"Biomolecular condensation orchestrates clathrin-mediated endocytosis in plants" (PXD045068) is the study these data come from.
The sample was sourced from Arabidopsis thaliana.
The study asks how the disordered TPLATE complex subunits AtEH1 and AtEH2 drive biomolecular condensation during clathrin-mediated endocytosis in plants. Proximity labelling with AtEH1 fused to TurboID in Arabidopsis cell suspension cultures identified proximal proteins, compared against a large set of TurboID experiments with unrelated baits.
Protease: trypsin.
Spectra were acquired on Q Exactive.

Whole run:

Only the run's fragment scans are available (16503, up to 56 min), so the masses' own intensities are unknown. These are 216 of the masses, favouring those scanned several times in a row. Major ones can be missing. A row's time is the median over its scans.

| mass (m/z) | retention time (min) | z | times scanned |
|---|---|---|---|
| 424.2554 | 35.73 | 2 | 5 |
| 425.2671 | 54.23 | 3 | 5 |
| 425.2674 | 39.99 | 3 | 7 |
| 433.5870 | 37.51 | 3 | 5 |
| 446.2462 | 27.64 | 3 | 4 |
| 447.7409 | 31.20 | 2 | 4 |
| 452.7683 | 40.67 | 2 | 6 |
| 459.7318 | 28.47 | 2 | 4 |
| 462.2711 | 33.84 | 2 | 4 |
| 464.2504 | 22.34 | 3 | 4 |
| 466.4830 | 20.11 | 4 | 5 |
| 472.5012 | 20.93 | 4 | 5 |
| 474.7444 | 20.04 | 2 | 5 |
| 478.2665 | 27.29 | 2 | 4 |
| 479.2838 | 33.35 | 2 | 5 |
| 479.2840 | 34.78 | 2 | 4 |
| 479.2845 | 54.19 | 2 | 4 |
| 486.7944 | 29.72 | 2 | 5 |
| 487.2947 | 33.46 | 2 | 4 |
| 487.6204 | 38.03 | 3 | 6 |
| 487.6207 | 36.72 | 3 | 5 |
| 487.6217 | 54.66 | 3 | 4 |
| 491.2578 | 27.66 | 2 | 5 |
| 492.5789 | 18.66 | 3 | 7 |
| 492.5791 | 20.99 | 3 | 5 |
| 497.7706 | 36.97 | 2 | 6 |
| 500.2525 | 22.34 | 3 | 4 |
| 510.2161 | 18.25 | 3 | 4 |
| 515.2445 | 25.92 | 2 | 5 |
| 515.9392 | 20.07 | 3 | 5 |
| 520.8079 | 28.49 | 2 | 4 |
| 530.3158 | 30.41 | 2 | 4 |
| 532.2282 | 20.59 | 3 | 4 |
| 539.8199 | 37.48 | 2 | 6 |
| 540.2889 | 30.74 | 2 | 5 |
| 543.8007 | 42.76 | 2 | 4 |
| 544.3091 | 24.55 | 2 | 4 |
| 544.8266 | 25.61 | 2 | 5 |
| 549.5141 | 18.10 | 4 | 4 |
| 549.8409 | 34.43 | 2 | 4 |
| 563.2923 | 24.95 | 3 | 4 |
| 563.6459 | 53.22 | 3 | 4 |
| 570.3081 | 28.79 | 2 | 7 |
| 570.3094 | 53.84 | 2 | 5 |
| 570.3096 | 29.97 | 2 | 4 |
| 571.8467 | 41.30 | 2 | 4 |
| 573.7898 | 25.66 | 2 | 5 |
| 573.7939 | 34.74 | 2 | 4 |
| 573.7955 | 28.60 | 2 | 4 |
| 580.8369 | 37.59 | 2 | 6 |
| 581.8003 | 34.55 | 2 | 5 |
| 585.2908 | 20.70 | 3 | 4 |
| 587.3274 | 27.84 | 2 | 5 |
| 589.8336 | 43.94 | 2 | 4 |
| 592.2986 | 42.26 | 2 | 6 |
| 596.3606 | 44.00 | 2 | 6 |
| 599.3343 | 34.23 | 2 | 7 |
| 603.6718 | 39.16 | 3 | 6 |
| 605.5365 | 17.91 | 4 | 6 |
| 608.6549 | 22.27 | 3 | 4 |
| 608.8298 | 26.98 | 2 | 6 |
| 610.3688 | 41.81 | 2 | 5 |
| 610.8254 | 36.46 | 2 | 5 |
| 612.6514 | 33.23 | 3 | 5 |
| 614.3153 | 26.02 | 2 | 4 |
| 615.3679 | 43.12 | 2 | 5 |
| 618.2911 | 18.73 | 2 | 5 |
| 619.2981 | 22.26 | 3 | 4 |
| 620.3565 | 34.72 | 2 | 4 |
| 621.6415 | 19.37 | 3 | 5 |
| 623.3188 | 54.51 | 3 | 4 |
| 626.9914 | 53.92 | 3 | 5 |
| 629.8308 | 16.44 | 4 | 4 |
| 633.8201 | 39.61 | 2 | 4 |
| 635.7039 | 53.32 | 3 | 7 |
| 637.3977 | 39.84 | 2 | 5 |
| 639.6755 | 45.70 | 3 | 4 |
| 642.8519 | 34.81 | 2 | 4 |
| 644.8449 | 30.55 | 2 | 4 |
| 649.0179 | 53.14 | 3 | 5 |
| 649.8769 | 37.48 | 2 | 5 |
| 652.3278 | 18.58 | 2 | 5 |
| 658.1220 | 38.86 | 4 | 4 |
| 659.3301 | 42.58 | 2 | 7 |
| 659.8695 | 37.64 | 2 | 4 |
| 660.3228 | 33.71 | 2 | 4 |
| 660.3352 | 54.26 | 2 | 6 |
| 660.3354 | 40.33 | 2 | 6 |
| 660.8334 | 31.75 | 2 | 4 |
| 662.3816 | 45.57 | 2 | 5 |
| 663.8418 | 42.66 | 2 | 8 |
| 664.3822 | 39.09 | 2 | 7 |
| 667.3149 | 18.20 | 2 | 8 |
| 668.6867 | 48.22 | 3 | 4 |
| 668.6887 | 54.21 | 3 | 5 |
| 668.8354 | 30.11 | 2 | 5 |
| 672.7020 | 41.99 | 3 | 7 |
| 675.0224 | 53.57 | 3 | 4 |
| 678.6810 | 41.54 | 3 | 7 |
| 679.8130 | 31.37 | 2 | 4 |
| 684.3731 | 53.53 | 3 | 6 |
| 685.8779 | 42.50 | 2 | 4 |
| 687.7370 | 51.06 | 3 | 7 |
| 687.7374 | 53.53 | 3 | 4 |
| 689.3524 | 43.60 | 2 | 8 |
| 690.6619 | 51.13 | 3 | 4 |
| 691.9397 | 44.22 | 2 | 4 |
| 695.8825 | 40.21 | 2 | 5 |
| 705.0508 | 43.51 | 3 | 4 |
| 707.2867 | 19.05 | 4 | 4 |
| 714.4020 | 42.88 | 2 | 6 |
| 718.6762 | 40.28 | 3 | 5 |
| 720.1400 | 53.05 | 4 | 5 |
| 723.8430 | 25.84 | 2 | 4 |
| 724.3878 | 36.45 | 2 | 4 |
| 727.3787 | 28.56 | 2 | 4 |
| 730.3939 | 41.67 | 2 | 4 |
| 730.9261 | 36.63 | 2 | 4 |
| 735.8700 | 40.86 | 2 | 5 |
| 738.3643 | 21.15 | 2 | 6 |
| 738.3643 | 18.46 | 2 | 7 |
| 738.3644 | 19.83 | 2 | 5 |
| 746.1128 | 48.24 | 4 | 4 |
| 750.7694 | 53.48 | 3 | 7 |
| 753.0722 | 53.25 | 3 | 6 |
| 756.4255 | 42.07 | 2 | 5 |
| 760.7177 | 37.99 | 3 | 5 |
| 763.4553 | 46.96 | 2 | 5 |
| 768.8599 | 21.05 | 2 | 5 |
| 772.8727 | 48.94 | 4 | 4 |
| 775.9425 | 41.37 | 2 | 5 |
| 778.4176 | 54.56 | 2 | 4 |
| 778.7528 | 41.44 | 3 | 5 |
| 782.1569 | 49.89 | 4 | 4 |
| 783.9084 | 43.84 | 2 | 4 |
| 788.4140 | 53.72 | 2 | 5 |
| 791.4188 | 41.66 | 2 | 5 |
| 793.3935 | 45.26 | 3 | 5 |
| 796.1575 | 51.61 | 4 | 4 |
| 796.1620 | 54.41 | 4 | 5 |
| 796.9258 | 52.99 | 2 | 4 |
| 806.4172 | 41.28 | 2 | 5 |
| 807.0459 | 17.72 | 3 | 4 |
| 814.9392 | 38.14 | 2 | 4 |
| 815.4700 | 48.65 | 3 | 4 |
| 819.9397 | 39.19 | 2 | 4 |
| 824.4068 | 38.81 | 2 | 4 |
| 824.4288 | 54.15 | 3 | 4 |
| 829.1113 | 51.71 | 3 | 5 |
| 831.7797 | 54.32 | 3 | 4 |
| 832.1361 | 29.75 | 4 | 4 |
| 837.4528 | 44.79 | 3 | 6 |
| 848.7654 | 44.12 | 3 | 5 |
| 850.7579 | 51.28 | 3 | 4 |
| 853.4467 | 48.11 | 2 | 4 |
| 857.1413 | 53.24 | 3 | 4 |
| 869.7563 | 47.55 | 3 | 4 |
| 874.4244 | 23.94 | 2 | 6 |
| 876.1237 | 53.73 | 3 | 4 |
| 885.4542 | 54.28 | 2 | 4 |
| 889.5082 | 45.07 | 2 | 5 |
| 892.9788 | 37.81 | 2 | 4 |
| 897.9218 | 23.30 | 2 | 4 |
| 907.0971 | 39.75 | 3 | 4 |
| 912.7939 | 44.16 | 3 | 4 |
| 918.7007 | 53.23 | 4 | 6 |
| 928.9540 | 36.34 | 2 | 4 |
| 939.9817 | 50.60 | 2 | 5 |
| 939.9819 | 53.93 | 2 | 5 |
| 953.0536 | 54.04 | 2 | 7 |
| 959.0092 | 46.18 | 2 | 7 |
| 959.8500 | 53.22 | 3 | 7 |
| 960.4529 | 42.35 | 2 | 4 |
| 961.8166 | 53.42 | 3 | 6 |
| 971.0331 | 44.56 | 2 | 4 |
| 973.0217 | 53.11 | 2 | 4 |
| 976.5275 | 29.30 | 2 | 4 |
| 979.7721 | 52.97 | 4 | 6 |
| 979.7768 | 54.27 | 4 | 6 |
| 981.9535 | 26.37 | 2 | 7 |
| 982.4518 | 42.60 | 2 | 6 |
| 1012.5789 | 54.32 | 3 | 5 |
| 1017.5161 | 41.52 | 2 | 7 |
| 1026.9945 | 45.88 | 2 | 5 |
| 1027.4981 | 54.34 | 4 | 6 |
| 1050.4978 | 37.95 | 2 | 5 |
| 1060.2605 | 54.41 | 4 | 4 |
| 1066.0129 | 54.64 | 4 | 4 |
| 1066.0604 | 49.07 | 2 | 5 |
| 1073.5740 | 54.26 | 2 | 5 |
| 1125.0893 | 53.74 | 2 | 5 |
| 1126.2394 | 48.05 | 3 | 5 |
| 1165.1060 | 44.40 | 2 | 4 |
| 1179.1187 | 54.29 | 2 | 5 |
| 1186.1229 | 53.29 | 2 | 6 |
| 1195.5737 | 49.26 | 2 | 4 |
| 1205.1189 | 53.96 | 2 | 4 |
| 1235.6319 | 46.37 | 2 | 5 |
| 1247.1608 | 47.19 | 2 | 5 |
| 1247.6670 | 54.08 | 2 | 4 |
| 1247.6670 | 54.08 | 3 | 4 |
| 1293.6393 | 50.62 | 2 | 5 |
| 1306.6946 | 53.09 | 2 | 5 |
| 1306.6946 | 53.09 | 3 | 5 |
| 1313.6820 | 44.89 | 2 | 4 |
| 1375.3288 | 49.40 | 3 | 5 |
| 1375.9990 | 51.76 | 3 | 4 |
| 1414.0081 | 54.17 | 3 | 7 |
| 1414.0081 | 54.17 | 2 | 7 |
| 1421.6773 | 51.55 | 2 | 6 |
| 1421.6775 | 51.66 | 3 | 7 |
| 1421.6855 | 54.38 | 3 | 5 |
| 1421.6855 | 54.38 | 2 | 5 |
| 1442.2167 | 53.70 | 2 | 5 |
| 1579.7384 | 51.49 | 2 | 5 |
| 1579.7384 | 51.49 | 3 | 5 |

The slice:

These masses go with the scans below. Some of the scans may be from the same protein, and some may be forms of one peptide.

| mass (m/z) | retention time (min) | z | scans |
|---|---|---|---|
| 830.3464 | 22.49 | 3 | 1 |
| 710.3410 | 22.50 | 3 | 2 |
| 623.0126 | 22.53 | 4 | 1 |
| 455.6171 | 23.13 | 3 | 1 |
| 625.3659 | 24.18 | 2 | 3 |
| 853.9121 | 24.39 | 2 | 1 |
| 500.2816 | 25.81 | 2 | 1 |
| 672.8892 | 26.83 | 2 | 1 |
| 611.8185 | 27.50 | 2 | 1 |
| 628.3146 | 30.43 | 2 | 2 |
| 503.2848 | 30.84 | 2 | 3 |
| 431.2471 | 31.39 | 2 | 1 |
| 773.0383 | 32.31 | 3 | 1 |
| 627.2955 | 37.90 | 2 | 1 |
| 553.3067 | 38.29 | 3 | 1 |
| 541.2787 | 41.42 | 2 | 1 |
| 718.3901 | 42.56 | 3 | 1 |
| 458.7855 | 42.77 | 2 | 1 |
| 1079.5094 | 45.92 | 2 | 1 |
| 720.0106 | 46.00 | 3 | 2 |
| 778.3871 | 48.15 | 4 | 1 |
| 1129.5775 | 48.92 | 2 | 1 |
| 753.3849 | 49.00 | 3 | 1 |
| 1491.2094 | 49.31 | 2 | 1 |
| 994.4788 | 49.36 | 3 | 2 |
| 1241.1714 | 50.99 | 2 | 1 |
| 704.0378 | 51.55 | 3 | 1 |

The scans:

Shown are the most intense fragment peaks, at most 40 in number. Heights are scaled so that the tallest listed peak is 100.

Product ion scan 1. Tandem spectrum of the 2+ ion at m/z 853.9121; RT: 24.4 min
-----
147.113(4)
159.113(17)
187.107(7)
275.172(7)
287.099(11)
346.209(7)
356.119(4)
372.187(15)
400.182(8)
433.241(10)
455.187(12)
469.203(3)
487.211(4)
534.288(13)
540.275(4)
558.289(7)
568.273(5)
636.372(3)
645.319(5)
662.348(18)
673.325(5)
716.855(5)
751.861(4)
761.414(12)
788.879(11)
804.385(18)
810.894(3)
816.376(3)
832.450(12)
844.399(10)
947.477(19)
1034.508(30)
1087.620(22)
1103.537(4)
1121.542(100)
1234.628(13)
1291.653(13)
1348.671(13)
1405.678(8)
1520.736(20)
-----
Marked peaks: y1 +K at 147.113, y3 +GA at 275.172, y4 +A at 346.209, y5 +S at 433.241, y6 +T at 534.288, y7 +Q at 662.348, y8 +V at 761.414, y9 +A at 832.450, y10 +D at 947.477, y11 +S at 1034.508, y12 +S at 1121.542, y13 +I at 1234.628, y14 +G at 1291.653, y15 +G at 1348.671, y16 +G at 1405.678, y17 +N(+0.98) at 1520.736, b2 +SV at 187.107, b8 at 673.325, y7-NH3 at 645.319, y12-H2O at 1103.537, y17-H2O²⁺ at 751.861, b6-H2O at 455.187, b7-H2O at 568.273, a2 at 159.113, int(N(+0.98)GGG) at 287.099
Peptide call: SVN(+0.98)GGGISSDAVQTSAGAK
Confidence in the match: 0.98
Alternatives: none

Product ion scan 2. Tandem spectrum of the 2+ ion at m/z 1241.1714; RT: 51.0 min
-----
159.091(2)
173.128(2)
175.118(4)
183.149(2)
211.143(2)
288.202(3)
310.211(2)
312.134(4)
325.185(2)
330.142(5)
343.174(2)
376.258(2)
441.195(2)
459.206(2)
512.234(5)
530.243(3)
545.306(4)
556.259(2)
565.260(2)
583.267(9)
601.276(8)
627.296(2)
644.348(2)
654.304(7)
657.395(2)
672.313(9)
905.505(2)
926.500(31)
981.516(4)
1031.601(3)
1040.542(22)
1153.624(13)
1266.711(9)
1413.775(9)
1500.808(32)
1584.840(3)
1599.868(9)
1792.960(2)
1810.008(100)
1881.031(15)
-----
Marked peaks: y1 +R at 175.118, y2 +L at 288.202, y4 +QE at 545.306, y8 at 926.500, y9 +N at 1040.542, y10 +L at 1153.624, y11 +L at 1266.711, y12 +F at 1413.775, y13 +S at 1500.808, y14 +V at 1599.868, y16 +PL at 1810.008, y16²⁺ at 905.505, y17 +A at 1881.031, b4 at 459.206, b5 +A at 530.243, b6 +A at 601.276, b7 +A at 672.313, b10 +PLV at 981.516, y16-NH3 at 1792.960, b4-H2O at 441.195, b5-H2O at 512.234, b6-H2O at 583.267, b7-H2O at 654.304, a2 at 173.128, int(PL-CO) at 183.149, int(PL) at 211.143, int(PLV) at 310.211, int(LNP) at 325.185, int(PLVSFL) at 657.395
Peptide call: SLEEAAAPLVSFLLNPNAVQELR
Confidence in the match: 0.99
Alternatives: none

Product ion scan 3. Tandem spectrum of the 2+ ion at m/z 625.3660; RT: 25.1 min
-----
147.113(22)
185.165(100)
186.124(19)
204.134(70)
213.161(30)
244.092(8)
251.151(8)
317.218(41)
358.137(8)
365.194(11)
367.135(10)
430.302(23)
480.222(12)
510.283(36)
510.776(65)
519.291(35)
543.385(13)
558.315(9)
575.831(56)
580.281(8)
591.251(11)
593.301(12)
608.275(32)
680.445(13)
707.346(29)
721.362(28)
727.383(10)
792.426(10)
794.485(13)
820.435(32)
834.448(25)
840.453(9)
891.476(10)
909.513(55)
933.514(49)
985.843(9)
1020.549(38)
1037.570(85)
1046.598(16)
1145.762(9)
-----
Marked peaks: y1 +K at 147.113, y2 +G at 204.134, y3 +I at 317.218, y4 +I at 430.302, y5 +I at 543.385, y6 +H at 680.445, y7 +N at 794.485, y8 +D at 909.513, y9 +Q at 1037.570, y9²⁺ at 519.291, y10²⁺ +I at 575.831, b2 +VI at 213.161, b6 at 707.346, b7 +I at 820.435, b8 +I at 933.514, b9 +I at 1046.598, y2-H2O at 186.124, y9-NH3 at 1020.549, y9-H2O²⁺ at 510.283, y9-NH3²⁺ at 510.776, a2 at 185.165, int(QD) at 244.092, int(HI) at 251.151, int(QDN) at 358.137, int(NHI) at 365.194, int(DNH) at 367.135, int(DNHI) at 480.222
Peptide call: VIQDNHIIIGK
Confidence in the match: 0.99
Alternatives: none

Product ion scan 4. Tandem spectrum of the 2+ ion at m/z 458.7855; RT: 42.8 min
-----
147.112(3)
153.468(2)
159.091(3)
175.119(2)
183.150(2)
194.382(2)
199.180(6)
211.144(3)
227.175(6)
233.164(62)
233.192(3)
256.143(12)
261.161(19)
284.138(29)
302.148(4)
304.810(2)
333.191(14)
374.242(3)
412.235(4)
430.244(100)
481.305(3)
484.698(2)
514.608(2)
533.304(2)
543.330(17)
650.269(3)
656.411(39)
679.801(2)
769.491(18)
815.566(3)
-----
Marked peaks: y1 +K at 147.112, y2 +W at 333.191, y3 +P at 430.244, y4 +L at 543.330, y5 +L at 656.411, y6 +L at 769.491, b2 +FL at 261.161, b3 +L at 374.242, y3-H2O at 412.235, a2 at 233.164, int(LP-CO) at 183.150, int(LL-CO) at 199.180, int(LP) at 211.144, int(LL) at 227.175, int(PW-CO) at 256.143, int(PW) at 284.138, immonium W at 159.091
Peptide call: FLLLPWK
Confidence in the match: 0.99
Alternatives: none

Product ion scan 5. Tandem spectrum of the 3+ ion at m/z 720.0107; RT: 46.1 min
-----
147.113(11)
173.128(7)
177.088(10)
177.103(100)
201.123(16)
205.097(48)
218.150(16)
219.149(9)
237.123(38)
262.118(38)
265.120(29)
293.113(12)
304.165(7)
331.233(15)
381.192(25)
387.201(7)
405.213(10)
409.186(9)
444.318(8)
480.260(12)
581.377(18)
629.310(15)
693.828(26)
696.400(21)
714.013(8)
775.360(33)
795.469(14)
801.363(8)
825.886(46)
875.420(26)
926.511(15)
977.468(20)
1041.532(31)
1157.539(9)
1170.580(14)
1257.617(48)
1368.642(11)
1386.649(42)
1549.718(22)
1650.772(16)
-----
Marked peaks: y1 +K at 147.113, y2 +A at 218.150, y3 +L at 331.233, y4 +L at 444.318, y5 +H at 581.377, y6 +D at 696.400, y7 +V at 795.469, y8 +M at 926.511, y9 +D at 1041.532, y10 +E at 1170.580, y11 +S at 1257.617, y11²⁺ at 629.310, y12 +E at 1386.649, y12²⁺ at 693.828, y13 +Y at 1549.718, y13²⁺ at 775.360, y14 +T at 1650.772, y14²⁺ at 825.886, y15²⁺ +V at 875.420, y17²⁺ +GF at 977.468, b2 +GF at 205.097, b3 +G at 262.118, b4 +F at 409.186, y2-NH3 at 201.123, y12-H2O at 1368.642, a2 at 177.103, a4 at 381.192, int(TY-CO) at 237.123, int(TY) at 265.120, int(YE) at 293.113, int(GFV) at 304.165, int(GFVT) at 405.213
Peptide call: GFGFVTYESEDMVDHLLAK
Confidence in the match: 0.99
Alternatives: none

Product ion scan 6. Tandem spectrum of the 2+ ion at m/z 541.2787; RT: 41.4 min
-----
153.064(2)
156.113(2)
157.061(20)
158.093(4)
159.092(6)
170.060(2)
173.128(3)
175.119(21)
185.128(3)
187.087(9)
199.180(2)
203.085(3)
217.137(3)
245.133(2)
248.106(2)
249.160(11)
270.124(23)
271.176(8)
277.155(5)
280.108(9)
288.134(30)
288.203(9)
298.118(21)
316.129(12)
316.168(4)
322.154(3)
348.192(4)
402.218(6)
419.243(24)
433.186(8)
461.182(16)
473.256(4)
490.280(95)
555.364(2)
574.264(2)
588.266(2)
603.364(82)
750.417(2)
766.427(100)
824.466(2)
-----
Marked peaks: y1 +R at 175.119, y2 +L at 288.203, y3 +M at 419.243, y4 +A at 490.280, y5 +L at 603.364, y6 +Y at 766.427, b2 +EW at 316.129, y1-NH3 at 158.093, y2-NH3 at 271.176, y3-NH3 at 402.218, y4-NH3 at 473.256, b2-H2O at 298.118, b3-H2O at 461.182, b4-H2O at 574.264, a2 at 288.134, int(LA) at 185.128, int(AM) at 203.085, int(ML-CO) at 217.137, int(ML) at 245.133, int(YL-CO) at 249.160, int(YL) at 277.155, int(LAM) at 316.168, int(YLA) at 348.192, immonium W at 159.092
Peptide call: EWYLAMLR
Confidence in the match: 0.99
Alternatives: none

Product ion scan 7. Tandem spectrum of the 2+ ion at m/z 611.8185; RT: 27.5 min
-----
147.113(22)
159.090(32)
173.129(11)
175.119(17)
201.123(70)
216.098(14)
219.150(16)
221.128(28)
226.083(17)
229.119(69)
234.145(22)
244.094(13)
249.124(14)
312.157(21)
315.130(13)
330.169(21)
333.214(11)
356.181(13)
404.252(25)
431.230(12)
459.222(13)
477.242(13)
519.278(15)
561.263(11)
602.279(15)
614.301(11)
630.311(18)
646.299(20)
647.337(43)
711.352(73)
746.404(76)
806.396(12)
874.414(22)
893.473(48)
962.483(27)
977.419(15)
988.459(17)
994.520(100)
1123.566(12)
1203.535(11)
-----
Marked peaks: y1 +K at 147.113, y2 +S at 234.145, y3 +V at 333.214, y4 +A at 404.252, y5 +D at 519.278, y6 +Q at 647.337, y7 +V at 746.404, y8 +F at 893.473, y9 +T at 994.520, y10 +E at 1123.566, b2 +VE at 229.119, b3 +T at 330.169, y6-NH3 at 630.311, b3-H2O at 312.157, b4-H2O at 459.222, a2 at 201.123, int(QD-CO) at 216.098, int(TF-CO) at 221.128, int(QD) at 244.094, int(TF) at 249.124, int(QDA) at 315.130
Peptide call: VETFVQDAVSK
Confidence in the match: 0.99
Alternatives: none

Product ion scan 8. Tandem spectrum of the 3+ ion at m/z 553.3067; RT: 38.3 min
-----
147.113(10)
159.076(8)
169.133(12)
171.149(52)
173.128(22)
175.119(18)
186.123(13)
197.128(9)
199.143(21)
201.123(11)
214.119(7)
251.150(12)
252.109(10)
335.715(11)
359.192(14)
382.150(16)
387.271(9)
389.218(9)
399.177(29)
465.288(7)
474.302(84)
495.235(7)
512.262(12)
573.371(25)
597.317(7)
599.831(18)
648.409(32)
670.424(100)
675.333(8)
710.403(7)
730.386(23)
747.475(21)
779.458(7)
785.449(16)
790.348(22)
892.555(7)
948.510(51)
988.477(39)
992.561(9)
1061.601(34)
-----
Marked peaks: y1 +R at 175.119, y3 +LV at 387.271, y4 +S at 474.302, y5 +V at 573.371, y6 +P at 670.424, y6²⁺ at 335.715, y7 +D at 785.449, y8 +Y at 948.510, y9 +L at 1061.601, y10²⁺ +H at 599.831, y12²⁺ +FN at 730.386, b2 +VV at 199.143, b5 +FNH at 597.317, b6 +L at 710.403, b8 +YD at 988.477, a2 at 171.149, int(PV-CO) at 169.133, int(SL-CO) at 173.128, int(PV) at 197.128, int(SL) at 201.123, int(HL) at 251.150, int(NH) at 252.109, int(FNH) at 399.177, int(FNHL) at 512.262
Peptide call: VVFNHLYDPVSLVR
Confidence in the match: 0.99
Alternatives: none

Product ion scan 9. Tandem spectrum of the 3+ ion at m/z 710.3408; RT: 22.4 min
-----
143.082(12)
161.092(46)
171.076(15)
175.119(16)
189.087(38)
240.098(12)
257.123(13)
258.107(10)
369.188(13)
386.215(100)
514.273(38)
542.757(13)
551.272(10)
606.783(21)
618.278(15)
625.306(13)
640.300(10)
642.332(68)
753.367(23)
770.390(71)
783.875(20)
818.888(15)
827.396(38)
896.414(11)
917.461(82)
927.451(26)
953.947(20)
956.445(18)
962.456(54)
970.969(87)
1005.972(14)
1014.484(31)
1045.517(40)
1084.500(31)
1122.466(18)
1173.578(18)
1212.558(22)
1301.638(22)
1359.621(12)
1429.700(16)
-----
Marked peaks: y1 +R at 175.119, y3 +PN at 386.215, y4 +Q at 514.273, y5 +Q at 642.332, y6 +Q at 770.390, y7 +F at 917.461, y8 +Q at 1045.517, y9 +Q at 1173.578, y10 +Q at 1301.638, y11 +Q at 1429.700, y12²⁺ +H at 783.875, y13²⁺ +S at 827.396, y15²⁺ +SL at 927.451, y16²⁺ +S at 970.969, y17²⁺ +S at 1014.484, b2 +TS at 189.087, b9 at 956.445, b10 +Q at 1084.500, b10²⁺ at 542.757, b11 +Q at 1212.558, b11²⁺ at 606.783, b12 +F at 1359.621, y3-NH3 at 369.188, y5-NH3 at 625.306, y6-NH3 at 753.367, y13-NH3²⁺ at 818.888, y16-NH3²⁺ at 962.456, y17-NH3²⁺ at 1005.972, b2-H2O at 171.076, b3-H2O at 258.107, a2 at 161.092, int(QQ) at 257.123
Peptide call: TSSSLSHQQQQFQQQPNR
Confidence in the match: 0.99
Alternatives: none

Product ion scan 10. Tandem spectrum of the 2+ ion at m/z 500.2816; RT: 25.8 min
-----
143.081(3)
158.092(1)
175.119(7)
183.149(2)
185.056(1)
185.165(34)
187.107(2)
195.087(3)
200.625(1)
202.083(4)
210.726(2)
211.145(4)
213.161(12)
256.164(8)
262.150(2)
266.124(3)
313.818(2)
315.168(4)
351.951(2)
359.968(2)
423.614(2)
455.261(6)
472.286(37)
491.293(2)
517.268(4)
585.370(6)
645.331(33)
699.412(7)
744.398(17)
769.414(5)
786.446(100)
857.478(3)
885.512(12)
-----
Marked peaks: y1 +R at 175.119, y6 at 645.331, y7 +V at 744.398, b3 +VGV at 256.164, y1-NH3 at 158.092
Peptide call: VGVVVEGGQR
Confidence in the match: 0.50
Alternatives: something else - 0.50

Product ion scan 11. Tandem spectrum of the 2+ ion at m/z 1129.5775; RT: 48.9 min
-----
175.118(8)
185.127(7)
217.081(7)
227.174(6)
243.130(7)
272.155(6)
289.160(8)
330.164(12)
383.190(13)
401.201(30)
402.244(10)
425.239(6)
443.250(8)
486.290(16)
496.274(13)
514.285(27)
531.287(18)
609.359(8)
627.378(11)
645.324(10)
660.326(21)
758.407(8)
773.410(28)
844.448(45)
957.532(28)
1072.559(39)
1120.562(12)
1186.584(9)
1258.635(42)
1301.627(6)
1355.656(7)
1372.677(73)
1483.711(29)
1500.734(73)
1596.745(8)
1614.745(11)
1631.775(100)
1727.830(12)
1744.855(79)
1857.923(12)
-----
Marked peaks: y1 +R at 175.118, y2 +N at 289.160, y3 +L at 402.244, y4 +E at 531.287, y5 +E at 660.326, y6 +L at 773.410, y7 +A at 844.448, y8 +I at 957.532, y9 +D at 1072.559, y10 +W at 1258.635, y11 +N at 1372.677, y12 +Q at 1500.734, y13 +M at 1631.775, y14 +L at 1744.855, b2 +LA at 185.127, b3 +S at 272.155, b4 +E at 401.201, b5 +I at 514.285, b7 +LM at 758.407, b10 +QNW at 1186.584, y11-NH3 at 1355.656, y12-NH3 at 1483.711, y13-NH3 at 1614.745, y14-NH3 at 1727.830, b4-H2O at 383.190, b5-H2O at 496.274, b6-H2O at 609.359, a5 at 486.290, p-H2O²⁺ at 1120.562, int(SE) at 217.081, int(IL) at 227.174, int(EI) at 243.130, int(SEI) at 330.164, int(SEIL) at 443.250
Peptide call: LASEILMQNWDIALEELNR
Confidence in the match: 0.99
Alternatives: none

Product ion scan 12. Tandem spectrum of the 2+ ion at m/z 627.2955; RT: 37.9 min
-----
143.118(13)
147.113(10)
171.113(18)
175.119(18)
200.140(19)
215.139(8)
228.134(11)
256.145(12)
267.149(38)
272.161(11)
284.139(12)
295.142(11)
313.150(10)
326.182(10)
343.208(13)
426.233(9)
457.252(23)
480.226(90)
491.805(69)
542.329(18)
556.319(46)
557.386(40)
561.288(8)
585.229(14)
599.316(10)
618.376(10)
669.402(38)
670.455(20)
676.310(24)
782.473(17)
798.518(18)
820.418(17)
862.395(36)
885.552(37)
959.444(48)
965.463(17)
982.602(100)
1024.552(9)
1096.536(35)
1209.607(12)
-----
Marked peaks: y1 +K at 147.113, y5 at 561.288, y6 +D at 676.310, y7 +W at 862.395, y8 +P at 959.444, y8²⁺ at 480.226, b2 +FF at 295.142, a2 at 267.149, int(PWDAD) at 585.229
Peptide call: FFPWDADVEK
Confidence in the match: 0.99
Alternatives: none

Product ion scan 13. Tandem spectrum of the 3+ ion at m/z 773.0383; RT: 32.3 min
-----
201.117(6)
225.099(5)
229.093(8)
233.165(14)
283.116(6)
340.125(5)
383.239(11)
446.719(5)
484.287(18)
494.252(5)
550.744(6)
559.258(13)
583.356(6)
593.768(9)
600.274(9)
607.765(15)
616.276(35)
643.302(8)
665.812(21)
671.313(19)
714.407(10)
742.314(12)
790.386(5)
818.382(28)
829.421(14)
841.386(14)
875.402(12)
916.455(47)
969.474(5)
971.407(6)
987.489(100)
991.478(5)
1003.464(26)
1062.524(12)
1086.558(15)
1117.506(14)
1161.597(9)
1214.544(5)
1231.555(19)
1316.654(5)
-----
Marked peaks: y3 +HVK at 383.239, y4 +T at 484.287, y5 +V at 583.356, y7 +DM at 829.421, y8 +S at 916.455, y9 +A at 987.489, y9²⁺ at 494.252, y10 +V at 1086.558, b5 at 600.274, b6 +A at 671.313, b7 +F at 818.382, b8 +G at 875.402, b9 +Q at 1003.464, b10 +N at 1117.506, b10²⁺ at 559.258, b11 +N at 1231.555, b11²⁺ at 616.276, b12²⁺ +V at 665.812, y9-H2O at 969.474, b10-NH3²⁺ at 550.744, b11-NH3²⁺ at 607.765, a2 at 233.165, a7 at 790.386, int(SH) at 225.099, int(NN) at 229.093, int(SHD) at 340.125
Peptide call: FISHDAFGQNNVASDMVTHVK
Confidence in the match: 0.99
Alternatives: none

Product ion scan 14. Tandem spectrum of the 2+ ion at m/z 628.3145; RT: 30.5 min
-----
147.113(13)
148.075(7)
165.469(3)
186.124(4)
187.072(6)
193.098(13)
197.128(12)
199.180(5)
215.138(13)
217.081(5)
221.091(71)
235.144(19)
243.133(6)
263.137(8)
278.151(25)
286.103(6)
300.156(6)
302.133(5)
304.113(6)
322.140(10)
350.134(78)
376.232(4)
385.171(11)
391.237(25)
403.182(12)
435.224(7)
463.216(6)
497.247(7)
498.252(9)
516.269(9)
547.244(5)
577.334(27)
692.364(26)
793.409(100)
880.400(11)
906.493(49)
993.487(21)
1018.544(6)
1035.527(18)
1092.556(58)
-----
Marked peaks: y1 +K at 147.113, y2 +M at 278.151, y3 +I at 391.237, y5 +SV at 577.334, y6 +D at 692.364, y7 +T at 793.409, y8 +I at 906.493, y9 +E at 1035.527, y10 +G at 1092.556, b2 +YG at 221.091, b3 +E at 350.134, b4 +I at 463.216, a2 at 193.098, a3 at 322.140, a4 at 435.224, int(GE) at 187.072, int(IT-H2O) at 197.128, int(IT) at 215.138, int(TD) at 217.081, int(EI) at 243.133, int(TDS-H2O) at 286.103, int(GEI) at 300.156, int(DSV) at 302.133, int(TDS) at 304.113, int(TDSV) at 403.182
Peptide call: YGEITDSVIMK
Confidence in the match: 0.99
Alternatives: none

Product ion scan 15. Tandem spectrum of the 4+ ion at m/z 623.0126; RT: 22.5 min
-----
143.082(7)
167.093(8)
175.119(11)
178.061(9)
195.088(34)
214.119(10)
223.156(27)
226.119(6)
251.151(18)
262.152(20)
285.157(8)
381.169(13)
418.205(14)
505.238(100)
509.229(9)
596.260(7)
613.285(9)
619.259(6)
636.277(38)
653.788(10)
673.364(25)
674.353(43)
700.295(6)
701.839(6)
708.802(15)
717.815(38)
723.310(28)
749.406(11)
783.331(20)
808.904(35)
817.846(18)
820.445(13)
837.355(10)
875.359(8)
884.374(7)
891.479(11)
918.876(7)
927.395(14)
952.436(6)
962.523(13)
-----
Marked peaks: y1 +R at 175.119, y3 +NE at 418.205, y4 +S at 505.238, y5 +M at 636.277, y6 +S at 723.310, y7 +N at 837.355, b2 +GH at 195.088, b3 +W at 381.169, b4 +Q at 509.229, b5 +S at 596.260, b11²⁺ at 653.788, b12²⁺ +Q at 717.815, b13²⁺ +M at 783.331, b16²⁺ +SNS at 927.395, y5-NH3 at 619.259, b12-H2O²⁺ at 708.802, b14-H2O²⁺ at 817.846, b15-NH3²⁺ at 875.359, b16-NH3²⁺ at 918.876, a2 at 167.093
Peptide call: GHWQSQSQEHTQMSNSMSNER
Confidence in the match: 0.99
Alternatives: none

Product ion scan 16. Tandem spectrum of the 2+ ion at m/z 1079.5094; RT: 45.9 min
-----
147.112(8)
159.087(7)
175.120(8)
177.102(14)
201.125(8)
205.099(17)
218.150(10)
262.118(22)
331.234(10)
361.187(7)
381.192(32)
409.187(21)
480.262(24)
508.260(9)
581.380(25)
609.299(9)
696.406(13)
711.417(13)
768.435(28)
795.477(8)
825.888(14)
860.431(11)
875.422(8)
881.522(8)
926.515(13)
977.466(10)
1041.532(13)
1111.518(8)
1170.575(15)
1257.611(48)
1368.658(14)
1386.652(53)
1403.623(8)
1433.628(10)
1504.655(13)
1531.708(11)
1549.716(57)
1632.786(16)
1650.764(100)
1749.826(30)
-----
The same neutral mass as scan 5, in a different charge state and at about the same time. Shared peaks include scan 5's y10, y11, y12, y13, y14, y14²⁺, y15²⁺ and y17²⁺.
Marked peaks: y1 +K at 147.112, y2 +A at 218.150, y3 +L at 331.234, y5 +HL at 581.380, y6 +D at 696.406, y7 +V at 795.477, y8 +M at 926.515, y9 +D at 1041.532, y10 +E at 1170.575, y11 +S at 1257.611, y12 +E at 1386.652, y13 +Y at 1549.716, y14 +T at 1650.764, y14²⁺ at 825.888, y15 +V at 1749.826, y15²⁺ at 875.422, y17²⁺ +GF at 977.466, b2 +GF at 205.099, b3 +G at 262.118, b4 +F at 409.187, b5 +V at 508.260, b6 +T at 609.299, y2-NH3 at 201.125, y12-H2O at 1368.658, y13-H2O at 1531.708, a2 at 177.102, a4 at 381.192, a5 at 480.262
Peptide call: GFGFVTYESEDMVDHLLAK
Confidence in the match: 0.99
Alternatives: none

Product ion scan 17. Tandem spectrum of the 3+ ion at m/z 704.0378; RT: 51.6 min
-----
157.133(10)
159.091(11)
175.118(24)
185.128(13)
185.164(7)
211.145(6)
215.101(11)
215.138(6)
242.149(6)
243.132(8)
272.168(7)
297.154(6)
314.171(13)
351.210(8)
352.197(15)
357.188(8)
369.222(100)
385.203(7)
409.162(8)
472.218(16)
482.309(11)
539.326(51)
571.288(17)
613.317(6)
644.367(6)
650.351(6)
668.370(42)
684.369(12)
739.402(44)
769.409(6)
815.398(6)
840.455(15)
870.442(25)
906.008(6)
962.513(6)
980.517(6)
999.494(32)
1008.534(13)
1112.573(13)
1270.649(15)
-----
Marked peaks: y1 +R at 175.118, y2 +P at 272.168, y3 +P at 369.222, y4 +L at 482.309, y5 +G at 539.326, y6 +E at 668.370, y7 +A at 739.402, y8 +M at 870.442, y9 +E at 999.494, y10 +I at 1112.573, y12 +SA at 1270.649, b2 +VD at 215.101, b3 +V at 314.171, b5 +WA at 571.288, b6 +L at 684.369, b8 +GV at 840.455, y3-H2O at 351.210, y3-NH3 at 352.197, y6-H2O at 650.351, b10-H2O at 980.517, int(AL-CO) at 157.133, int(AL) at 185.128, int(IE-CO) at 215.138, int(ALG) at 242.149, int(IE) at 243.132, int(VWA) at 357.188, int(DVWA) at 472.218, immonium W at 159.091
Peptide call: VDVWALGVSAIEMAEGLPPR
Confidence in the match: 0.99
Alternatives: none

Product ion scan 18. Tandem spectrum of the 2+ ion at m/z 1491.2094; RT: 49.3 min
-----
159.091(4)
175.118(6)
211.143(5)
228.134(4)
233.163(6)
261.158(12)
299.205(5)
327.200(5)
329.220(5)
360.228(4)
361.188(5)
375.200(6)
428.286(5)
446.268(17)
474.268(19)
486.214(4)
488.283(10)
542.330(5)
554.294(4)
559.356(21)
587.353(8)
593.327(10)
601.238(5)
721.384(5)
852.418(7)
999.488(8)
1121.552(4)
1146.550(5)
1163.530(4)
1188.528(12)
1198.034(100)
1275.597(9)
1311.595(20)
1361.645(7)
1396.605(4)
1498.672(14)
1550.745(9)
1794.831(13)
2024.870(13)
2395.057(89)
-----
Marked peaks: y5 at 593.327, y6 +Q at 721.384, y7 +M at 852.418, y8 +F at 999.488, y9 +F at 1146.550, y10 +E at 1275.597, y12 +FK at 1550.745, y14 +DE at 1794.831, y16 +DD at 2024.870, y20 at 2395.057, y20²⁺ at 1198.034, y23²⁺ +GGI at 1311.595, b2 +IF at 261.158, b3 +V at 360.228, b5 +GG at 474.268, b6 +I at 587.353, a2 at 233.163, a6 at 559.356, int(IP) at 211.143, int(GGI) at 228.134, int(VGGI) at 327.200, int(PSSVD) at 486.214, int(PSSVDD) at 601.238
Peptide call: IFVGGIPSSVDDDEFKEFFMQFGELK
Confidence in the match: 0.99
Alternatives: none

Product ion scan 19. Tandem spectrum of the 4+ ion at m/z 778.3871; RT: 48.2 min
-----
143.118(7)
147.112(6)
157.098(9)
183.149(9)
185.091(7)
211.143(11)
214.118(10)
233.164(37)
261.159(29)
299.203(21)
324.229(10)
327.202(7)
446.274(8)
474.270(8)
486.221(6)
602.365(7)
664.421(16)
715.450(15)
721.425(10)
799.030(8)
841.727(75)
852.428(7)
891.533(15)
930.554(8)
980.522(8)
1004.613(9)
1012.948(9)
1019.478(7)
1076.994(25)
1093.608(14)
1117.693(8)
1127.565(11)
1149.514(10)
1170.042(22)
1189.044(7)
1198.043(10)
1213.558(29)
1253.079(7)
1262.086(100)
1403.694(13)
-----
Marked peaks: none
Peptide call: unidentified

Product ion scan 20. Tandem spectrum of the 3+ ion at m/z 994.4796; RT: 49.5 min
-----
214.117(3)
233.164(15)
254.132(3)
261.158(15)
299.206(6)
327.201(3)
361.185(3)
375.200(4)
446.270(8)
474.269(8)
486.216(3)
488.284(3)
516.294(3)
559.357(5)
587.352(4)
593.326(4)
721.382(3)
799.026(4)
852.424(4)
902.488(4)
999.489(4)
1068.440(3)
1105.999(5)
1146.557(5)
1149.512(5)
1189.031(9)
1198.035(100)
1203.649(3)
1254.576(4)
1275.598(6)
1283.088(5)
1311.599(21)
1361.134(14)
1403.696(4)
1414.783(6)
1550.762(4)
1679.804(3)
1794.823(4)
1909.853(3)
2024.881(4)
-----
Same neutral mass as scan 18, at another charge and at about the same time. Recurring here: scan 18's y8, y9, y10, y12, y14, y16, y20²⁺ and y23²⁺.
Marked peaks: y5 at 593.326, y6 +Q at 721.382, y7 +M at 852.424, y8 +F at 999.489, y9 +F at 1146.557, y10 +E at 1275.598, y11 +K at 1403.696, y12 +F at 1550.762, y13 +E at 1679.804, y14 +D at 1794.823, y15 +D at 1909.853, y16 +D at 2024.881, y18²⁺ +SV at 1105.999, y19²⁺ +S at 1149.512, y20²⁺ +P at 1198.035, y21²⁺ +I at 1254.576, y22²⁺ +G at 1283.088, y23²⁺ +G at 1311.599, y24²⁺ +V at 1361.134, b2 +IF at 261.158, b5 +VGG at 474.269, b6 +I at 587.352, y20-H2O²⁺ at 1189.031, a2 at 233.164, a5 at 446.270, a6 at 559.357, int(VGG) at 214.117, int(VGGI) at 327.201, int(FVGG) at 361.185, int(PSSVD) at 486.216
Peptide call: IFVGGIPSSVDDDEFKEFFMQFGELK
Confidence in the match: 0.99
Alternatives: none

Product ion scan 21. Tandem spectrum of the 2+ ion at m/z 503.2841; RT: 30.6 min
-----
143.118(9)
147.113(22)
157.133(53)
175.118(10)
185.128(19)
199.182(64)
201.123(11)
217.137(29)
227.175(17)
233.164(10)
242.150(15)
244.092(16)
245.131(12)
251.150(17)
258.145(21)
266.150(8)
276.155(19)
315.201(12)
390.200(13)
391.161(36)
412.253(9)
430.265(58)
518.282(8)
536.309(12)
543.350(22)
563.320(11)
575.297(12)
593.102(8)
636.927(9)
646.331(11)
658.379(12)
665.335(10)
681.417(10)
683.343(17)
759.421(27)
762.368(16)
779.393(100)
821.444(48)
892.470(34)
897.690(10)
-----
Marked peaks: y1 +K at 147.113, y2 +E at 276.155, y4 +FI at 536.309, y6 +NE at 779.393, y6²⁺ at 390.200, y7 +L at 892.470, b2 +LL at 227.175, y2-H2O at 258.145, y6-NH3 at 762.368, a2 at 199.182, int(NEF) at 391.161
Peptide call: LLNEFIEK
Confidence in the match: 0.50
Alternatives: ILNEFIEK - 0.25; something else - 0.25
The I/L forms fit the peaks equally well.

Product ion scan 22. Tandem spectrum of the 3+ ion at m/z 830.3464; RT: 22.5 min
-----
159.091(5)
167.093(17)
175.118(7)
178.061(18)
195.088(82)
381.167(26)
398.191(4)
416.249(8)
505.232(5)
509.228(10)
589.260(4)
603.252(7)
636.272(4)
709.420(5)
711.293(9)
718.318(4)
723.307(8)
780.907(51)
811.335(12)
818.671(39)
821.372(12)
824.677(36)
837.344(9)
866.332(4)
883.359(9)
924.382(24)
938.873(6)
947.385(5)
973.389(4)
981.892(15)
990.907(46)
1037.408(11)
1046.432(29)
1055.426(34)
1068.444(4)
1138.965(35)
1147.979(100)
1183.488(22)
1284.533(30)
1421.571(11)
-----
The same neutral mass as scan 15, at another charge and at about the same time. Shared peaks include that scan's b2, b3, b4, y1, y4, y5, y6 and y7.
Marked peaks: y1 +R at 175.118, y4 +SNE at 505.232, y5 +M at 636.272, y6 +S at 723.307, y7 +N at 837.344, y8 +S at 924.382, y9 +M at 1055.426, y10 +Q at 1183.488, y11 +T at 1284.533, y12 +H at 1421.571, y12²⁺ at 711.293, y15²⁺ +SQE at 883.359, y16²⁺ +Q at 947.385, y17²⁺ +S at 990.907, y19²⁺ +WQ at 1147.979, b2 +GH at 195.088, b3 +W at 381.167, b4 +Q at 509.228, b7 +SQS at 811.335, b9 +QE at 1068.444, b10²⁺ +H at 603.252, y9-H2O at 1037.408, y16-NH3²⁺ at 938.873, y17-H2O²⁺ at 981.892, y18-NH3²⁺ at 1046.432, y19-H2O²⁺ at 1138.965, a2 at 167.093, p-NH3³⁺ at 824.677, immonium W at 159.091
Peptide call: GHWQSQSQEHTQMSNSMSNER
Confidence in the match: 0.99
Alternatives: none

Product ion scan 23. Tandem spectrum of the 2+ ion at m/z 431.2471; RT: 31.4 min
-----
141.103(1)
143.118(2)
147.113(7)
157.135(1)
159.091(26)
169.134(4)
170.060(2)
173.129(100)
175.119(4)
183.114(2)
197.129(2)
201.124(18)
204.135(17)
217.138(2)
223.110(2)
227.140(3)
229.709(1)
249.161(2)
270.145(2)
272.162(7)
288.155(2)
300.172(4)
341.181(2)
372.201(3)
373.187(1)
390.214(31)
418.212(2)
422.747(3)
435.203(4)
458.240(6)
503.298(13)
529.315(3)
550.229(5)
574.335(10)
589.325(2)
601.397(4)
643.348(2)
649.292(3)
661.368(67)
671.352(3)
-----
Marked peaks: y1 +K at 147.113, y2 +G at 204.135, y3 +W at 390.214, y4 +L at 503.298, y5 +A at 574.335, y6 +S at 661.368, b2 +SL at 201.124, b3 +S at 288.155, y3-H2O at 372.201, y3-NH3 at 373.187, b2-H2O at 183.114, b3-H2O at 270.145, b4-H2O at 341.181, a2 at 173.129, int(LSA) at 272.162, int(LW) at 300.172, int(SALW) at 458.240, immonium W at 159.091
Peptide call: SLSALWGK
Confidence in the match: 0.90
Alternatives: none

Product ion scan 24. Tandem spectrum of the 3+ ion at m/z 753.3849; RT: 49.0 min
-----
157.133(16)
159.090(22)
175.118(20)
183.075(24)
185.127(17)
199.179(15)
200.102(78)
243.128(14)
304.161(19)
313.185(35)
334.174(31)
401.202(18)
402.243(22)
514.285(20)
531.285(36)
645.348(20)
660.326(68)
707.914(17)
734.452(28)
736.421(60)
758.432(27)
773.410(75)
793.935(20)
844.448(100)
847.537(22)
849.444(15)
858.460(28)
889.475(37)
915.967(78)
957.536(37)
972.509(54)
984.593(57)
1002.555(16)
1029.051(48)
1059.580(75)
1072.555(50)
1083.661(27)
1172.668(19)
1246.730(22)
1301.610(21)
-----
The same neutral mass as scan 11, at another charge and at about the same time. The peaks in common include scan 11's y1, y3, y4, y5, y6, y7, y8 and y9.
Marked peaks: y1 +R at 175.118, y3 +LN at 402.243, y4 +E at 531.285, y5 +E at 660.326, y6 +L at 773.410, y7 +A at 844.448, y8 +I at 957.536, y9 +D at 1072.555, b2 +LA at 185.127, b4 +SE at 401.202, b5 +I at 514.285, b11 at 1301.610, a2 at 157.133, immonium W at 159.090
Peptide call: LASEILMQNWDIALEELNR
Confidence in the match: 0.99
Alternatives: none

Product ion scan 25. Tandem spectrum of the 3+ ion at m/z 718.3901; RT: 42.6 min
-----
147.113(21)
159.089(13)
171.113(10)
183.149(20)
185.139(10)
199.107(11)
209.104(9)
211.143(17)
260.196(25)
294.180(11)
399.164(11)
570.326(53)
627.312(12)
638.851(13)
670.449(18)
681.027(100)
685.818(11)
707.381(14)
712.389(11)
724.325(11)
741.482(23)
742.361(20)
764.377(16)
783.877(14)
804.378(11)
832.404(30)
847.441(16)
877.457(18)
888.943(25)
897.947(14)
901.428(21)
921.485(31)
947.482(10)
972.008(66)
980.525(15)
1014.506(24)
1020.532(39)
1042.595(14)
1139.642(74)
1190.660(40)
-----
Marked peaks: y1 +K at 147.113, y2 +L at 260.196, y6 at 670.449, y7 +A at 741.482, y9 +WD at 1042.595, y10 +P at 1139.642, y10²⁺ at 570.326, y11²⁺ +H at 638.851, y12²⁺ +H at 707.381, y15²⁺ +EWI at 921.485, y16²⁺ +T at 972.008, y17²⁺ +P at 1020.532, b2 +LP at 211.143, b5 +TEW at 627.312, b7 +IH at 877.457, b8 +H at 1014.506, b12²⁺ at 742.361, b15²⁺ +PLT at 897.947, b16²⁺ +V at 947.482, b3-H2O at 294.180, b15-H2O²⁺ at 888.943, a2 at 183.149, p-H2O³⁺ at 712.389, int(PT-CO) at 171.113, int(PT) at 199.107, int(PWD) at 399.164, immonium W at 159.089
Peptide call: LPTEWIHHPWDAPLTVLK
Confidence in the match: 0.99
Alternatives: none

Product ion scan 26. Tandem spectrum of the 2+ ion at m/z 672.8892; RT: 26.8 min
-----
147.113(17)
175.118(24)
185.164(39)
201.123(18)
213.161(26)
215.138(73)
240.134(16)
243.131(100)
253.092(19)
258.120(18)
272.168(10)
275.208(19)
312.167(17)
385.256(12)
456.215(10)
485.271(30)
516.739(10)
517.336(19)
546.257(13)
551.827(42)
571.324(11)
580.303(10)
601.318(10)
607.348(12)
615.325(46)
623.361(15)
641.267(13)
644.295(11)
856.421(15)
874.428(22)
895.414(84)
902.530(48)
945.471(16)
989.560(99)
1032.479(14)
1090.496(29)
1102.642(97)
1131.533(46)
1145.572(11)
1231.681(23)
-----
Marked peaks: y1 +K at 147.113, y2 +K at 275.208, y4 +EI at 517.336, y8 at 902.530, y9 +S at 989.560, y10 +L at 1102.642, y10²⁺ at 551.827, y11 +E at 1231.681, b2 +IE at 243.131, b6 at 601.318, y11-H2O²⁺ at 607.348, a2 at 215.138, int(LS) at 201.123
Peptide call: IELSGTQVEIKK
Confidence in the match: 0.99
Alternatives: none

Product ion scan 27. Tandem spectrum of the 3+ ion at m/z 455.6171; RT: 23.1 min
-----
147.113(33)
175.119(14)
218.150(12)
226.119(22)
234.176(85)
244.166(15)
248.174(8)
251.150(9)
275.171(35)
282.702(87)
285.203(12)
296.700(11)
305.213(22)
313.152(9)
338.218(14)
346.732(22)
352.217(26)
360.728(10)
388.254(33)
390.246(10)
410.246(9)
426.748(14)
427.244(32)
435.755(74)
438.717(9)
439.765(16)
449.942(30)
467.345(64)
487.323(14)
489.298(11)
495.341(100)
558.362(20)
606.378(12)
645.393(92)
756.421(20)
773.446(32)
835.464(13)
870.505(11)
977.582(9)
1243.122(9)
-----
Marked peaks: y1 +K at 147.113, y2 +A at 218.150, y3 +G at 275.171, y4 +L at 388.254, y5 +V at 487.323, y5²⁺ at 244.166, y6 +A at 558.362, y7 +S at 645.393, y8 +Q at 773.446, y9 +P at 870.505, y9²⁺ at 435.755, b2 +RK at 285.203, b4 +PL at 495.341, b4²⁺ at 248.174, b5²⁺ +P at 296.700, b6²⁺ +Q at 360.728, b8²⁺ +SA at 439.765, b9 +V at 977.582, b9²⁺ at 489.298, y8-NH3 at 756.421, y9-H2O²⁺ at 426.748, y9-NH3²⁺ at 427.244, b6-NH3²⁺ at 352.217, a4 at 467.345, p-NH3³⁺ at 449.942, int(PQ) at 226.119, int(PQS) at 313.152
Peptide call: RKPLPQSAVLGAK
Confidence in the match: 0.99
Alternatives: none

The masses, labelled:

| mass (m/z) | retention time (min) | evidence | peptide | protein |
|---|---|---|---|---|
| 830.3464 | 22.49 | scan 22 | GHWQSQSQEHTQMSNSMSNER | HAC1 |
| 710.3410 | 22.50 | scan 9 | TSSSLSHQQQQFQQQPNR | HAC1 |
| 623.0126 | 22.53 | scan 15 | GHWQSQSQEHTQMSNSMSNER | HAC1 |
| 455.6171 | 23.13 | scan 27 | RKPLPQSAVLGAK | HAC1 |
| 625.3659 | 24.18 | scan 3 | VIQDNHIIIGK | RRM domain-containing protein (A0A178UM22) |
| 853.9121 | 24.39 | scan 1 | SVN(+0.98)GGGISSDAVQTSAGAK | HAC1 |
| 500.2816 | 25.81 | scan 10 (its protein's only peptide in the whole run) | VGVVVEGGQR (only a guess) | F5K20.24, if the peptide is right (rests on one peptide) |
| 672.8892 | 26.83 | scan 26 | IELSGTQVEIKK | RRM domain-containing protein (A0A178UM22) |
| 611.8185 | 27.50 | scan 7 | VETFVQDAVSK | ALDH5F1 |
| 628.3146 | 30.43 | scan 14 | YGEITDSVIMK | RRM domain-containing protein (A0A178UM22) |
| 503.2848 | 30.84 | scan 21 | LLNEFIEK (uncertain) | CRY2, if the peptide is right |
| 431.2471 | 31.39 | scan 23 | SLSALWGK | TIF3E1 |
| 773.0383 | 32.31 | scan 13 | FISHDAFGQNNVASDMVTHVK | HAC1 |
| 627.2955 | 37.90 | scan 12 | FFPWDADVEK | a variant or close relative of CRY2 |
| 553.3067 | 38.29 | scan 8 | VVFNHLYDPVSLVR | CRY2 |
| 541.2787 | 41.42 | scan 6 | EWYLAMLR | HAC1 (or a close relative) |
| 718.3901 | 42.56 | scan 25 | LPTEWIHHPWDAPLTVLK | CRY2 |
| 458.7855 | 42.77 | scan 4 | FLLLPWK | CRY2 |
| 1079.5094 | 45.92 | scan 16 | GFGFVTYESEDMVDHLLAK | RRM domain-containing protein (A0A178UM22) |
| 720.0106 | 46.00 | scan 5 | GFGFVTYESEDMVDHLLAK | RRM domain-containing protein (A0A178UM22) |
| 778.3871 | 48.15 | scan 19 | unknown | - |
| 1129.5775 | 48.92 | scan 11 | LASEILMQNWDIALEELNR | TIF3E1 |
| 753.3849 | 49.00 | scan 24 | LASEILMQNWDIALEELNR | TIF3E1 |
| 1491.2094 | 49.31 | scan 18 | IFVGGIPSSVDDDEFKEFFMQFGELK | RRM domain-containing protein (A0A178UM22) |
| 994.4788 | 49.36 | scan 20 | IFVGGIPSSVDDDEFKEFFMQFGELK | RRM domain-containing protein (A0A178UM22) |
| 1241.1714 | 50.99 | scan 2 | SLEEAAAPLVSFLLNPNAVQELR | TIF3E1 |
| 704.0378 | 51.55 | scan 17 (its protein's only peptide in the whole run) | VDVWALGVSAIEMAEGLPPR | SIK1 (rests on one peptide) |

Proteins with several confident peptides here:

- Scans 1, 6, 9, 13, 15, 22 and 27: 6 peptides of Histone acetyltransferase HAC1 (HAC1, Q9C5X9). These scans cover residues 392-409, 440-460, 554-574, 734-752, 1073-1085 and 1278-1285 of its 1697 residues. 1 of the peptides could also come from a close relative.
- Scans 2, 11, 23 and 24: 3 peptides of Eukaryotic translation initiation factor 3 subunit E (TIF3E1, Q9C5Z3). These scans cover residues 88-110 and 167-193 of its 441 residues.
- Scans 3, 5, 14, 16, 18, 20 and 26: 5 peptides of RRM domain-containing protein (AXX17_At5g38220, A0A178UM22). These scans cover residues 65-75, 99-109, 132-157, 172-190 and 194-205 of its 424 residues.
- Scans 4, 8, 12 and 25: 4 peptides of Cryptochrome-2 (CRY2, Q96524) or of its close relatives. Scan 21 may belong here too.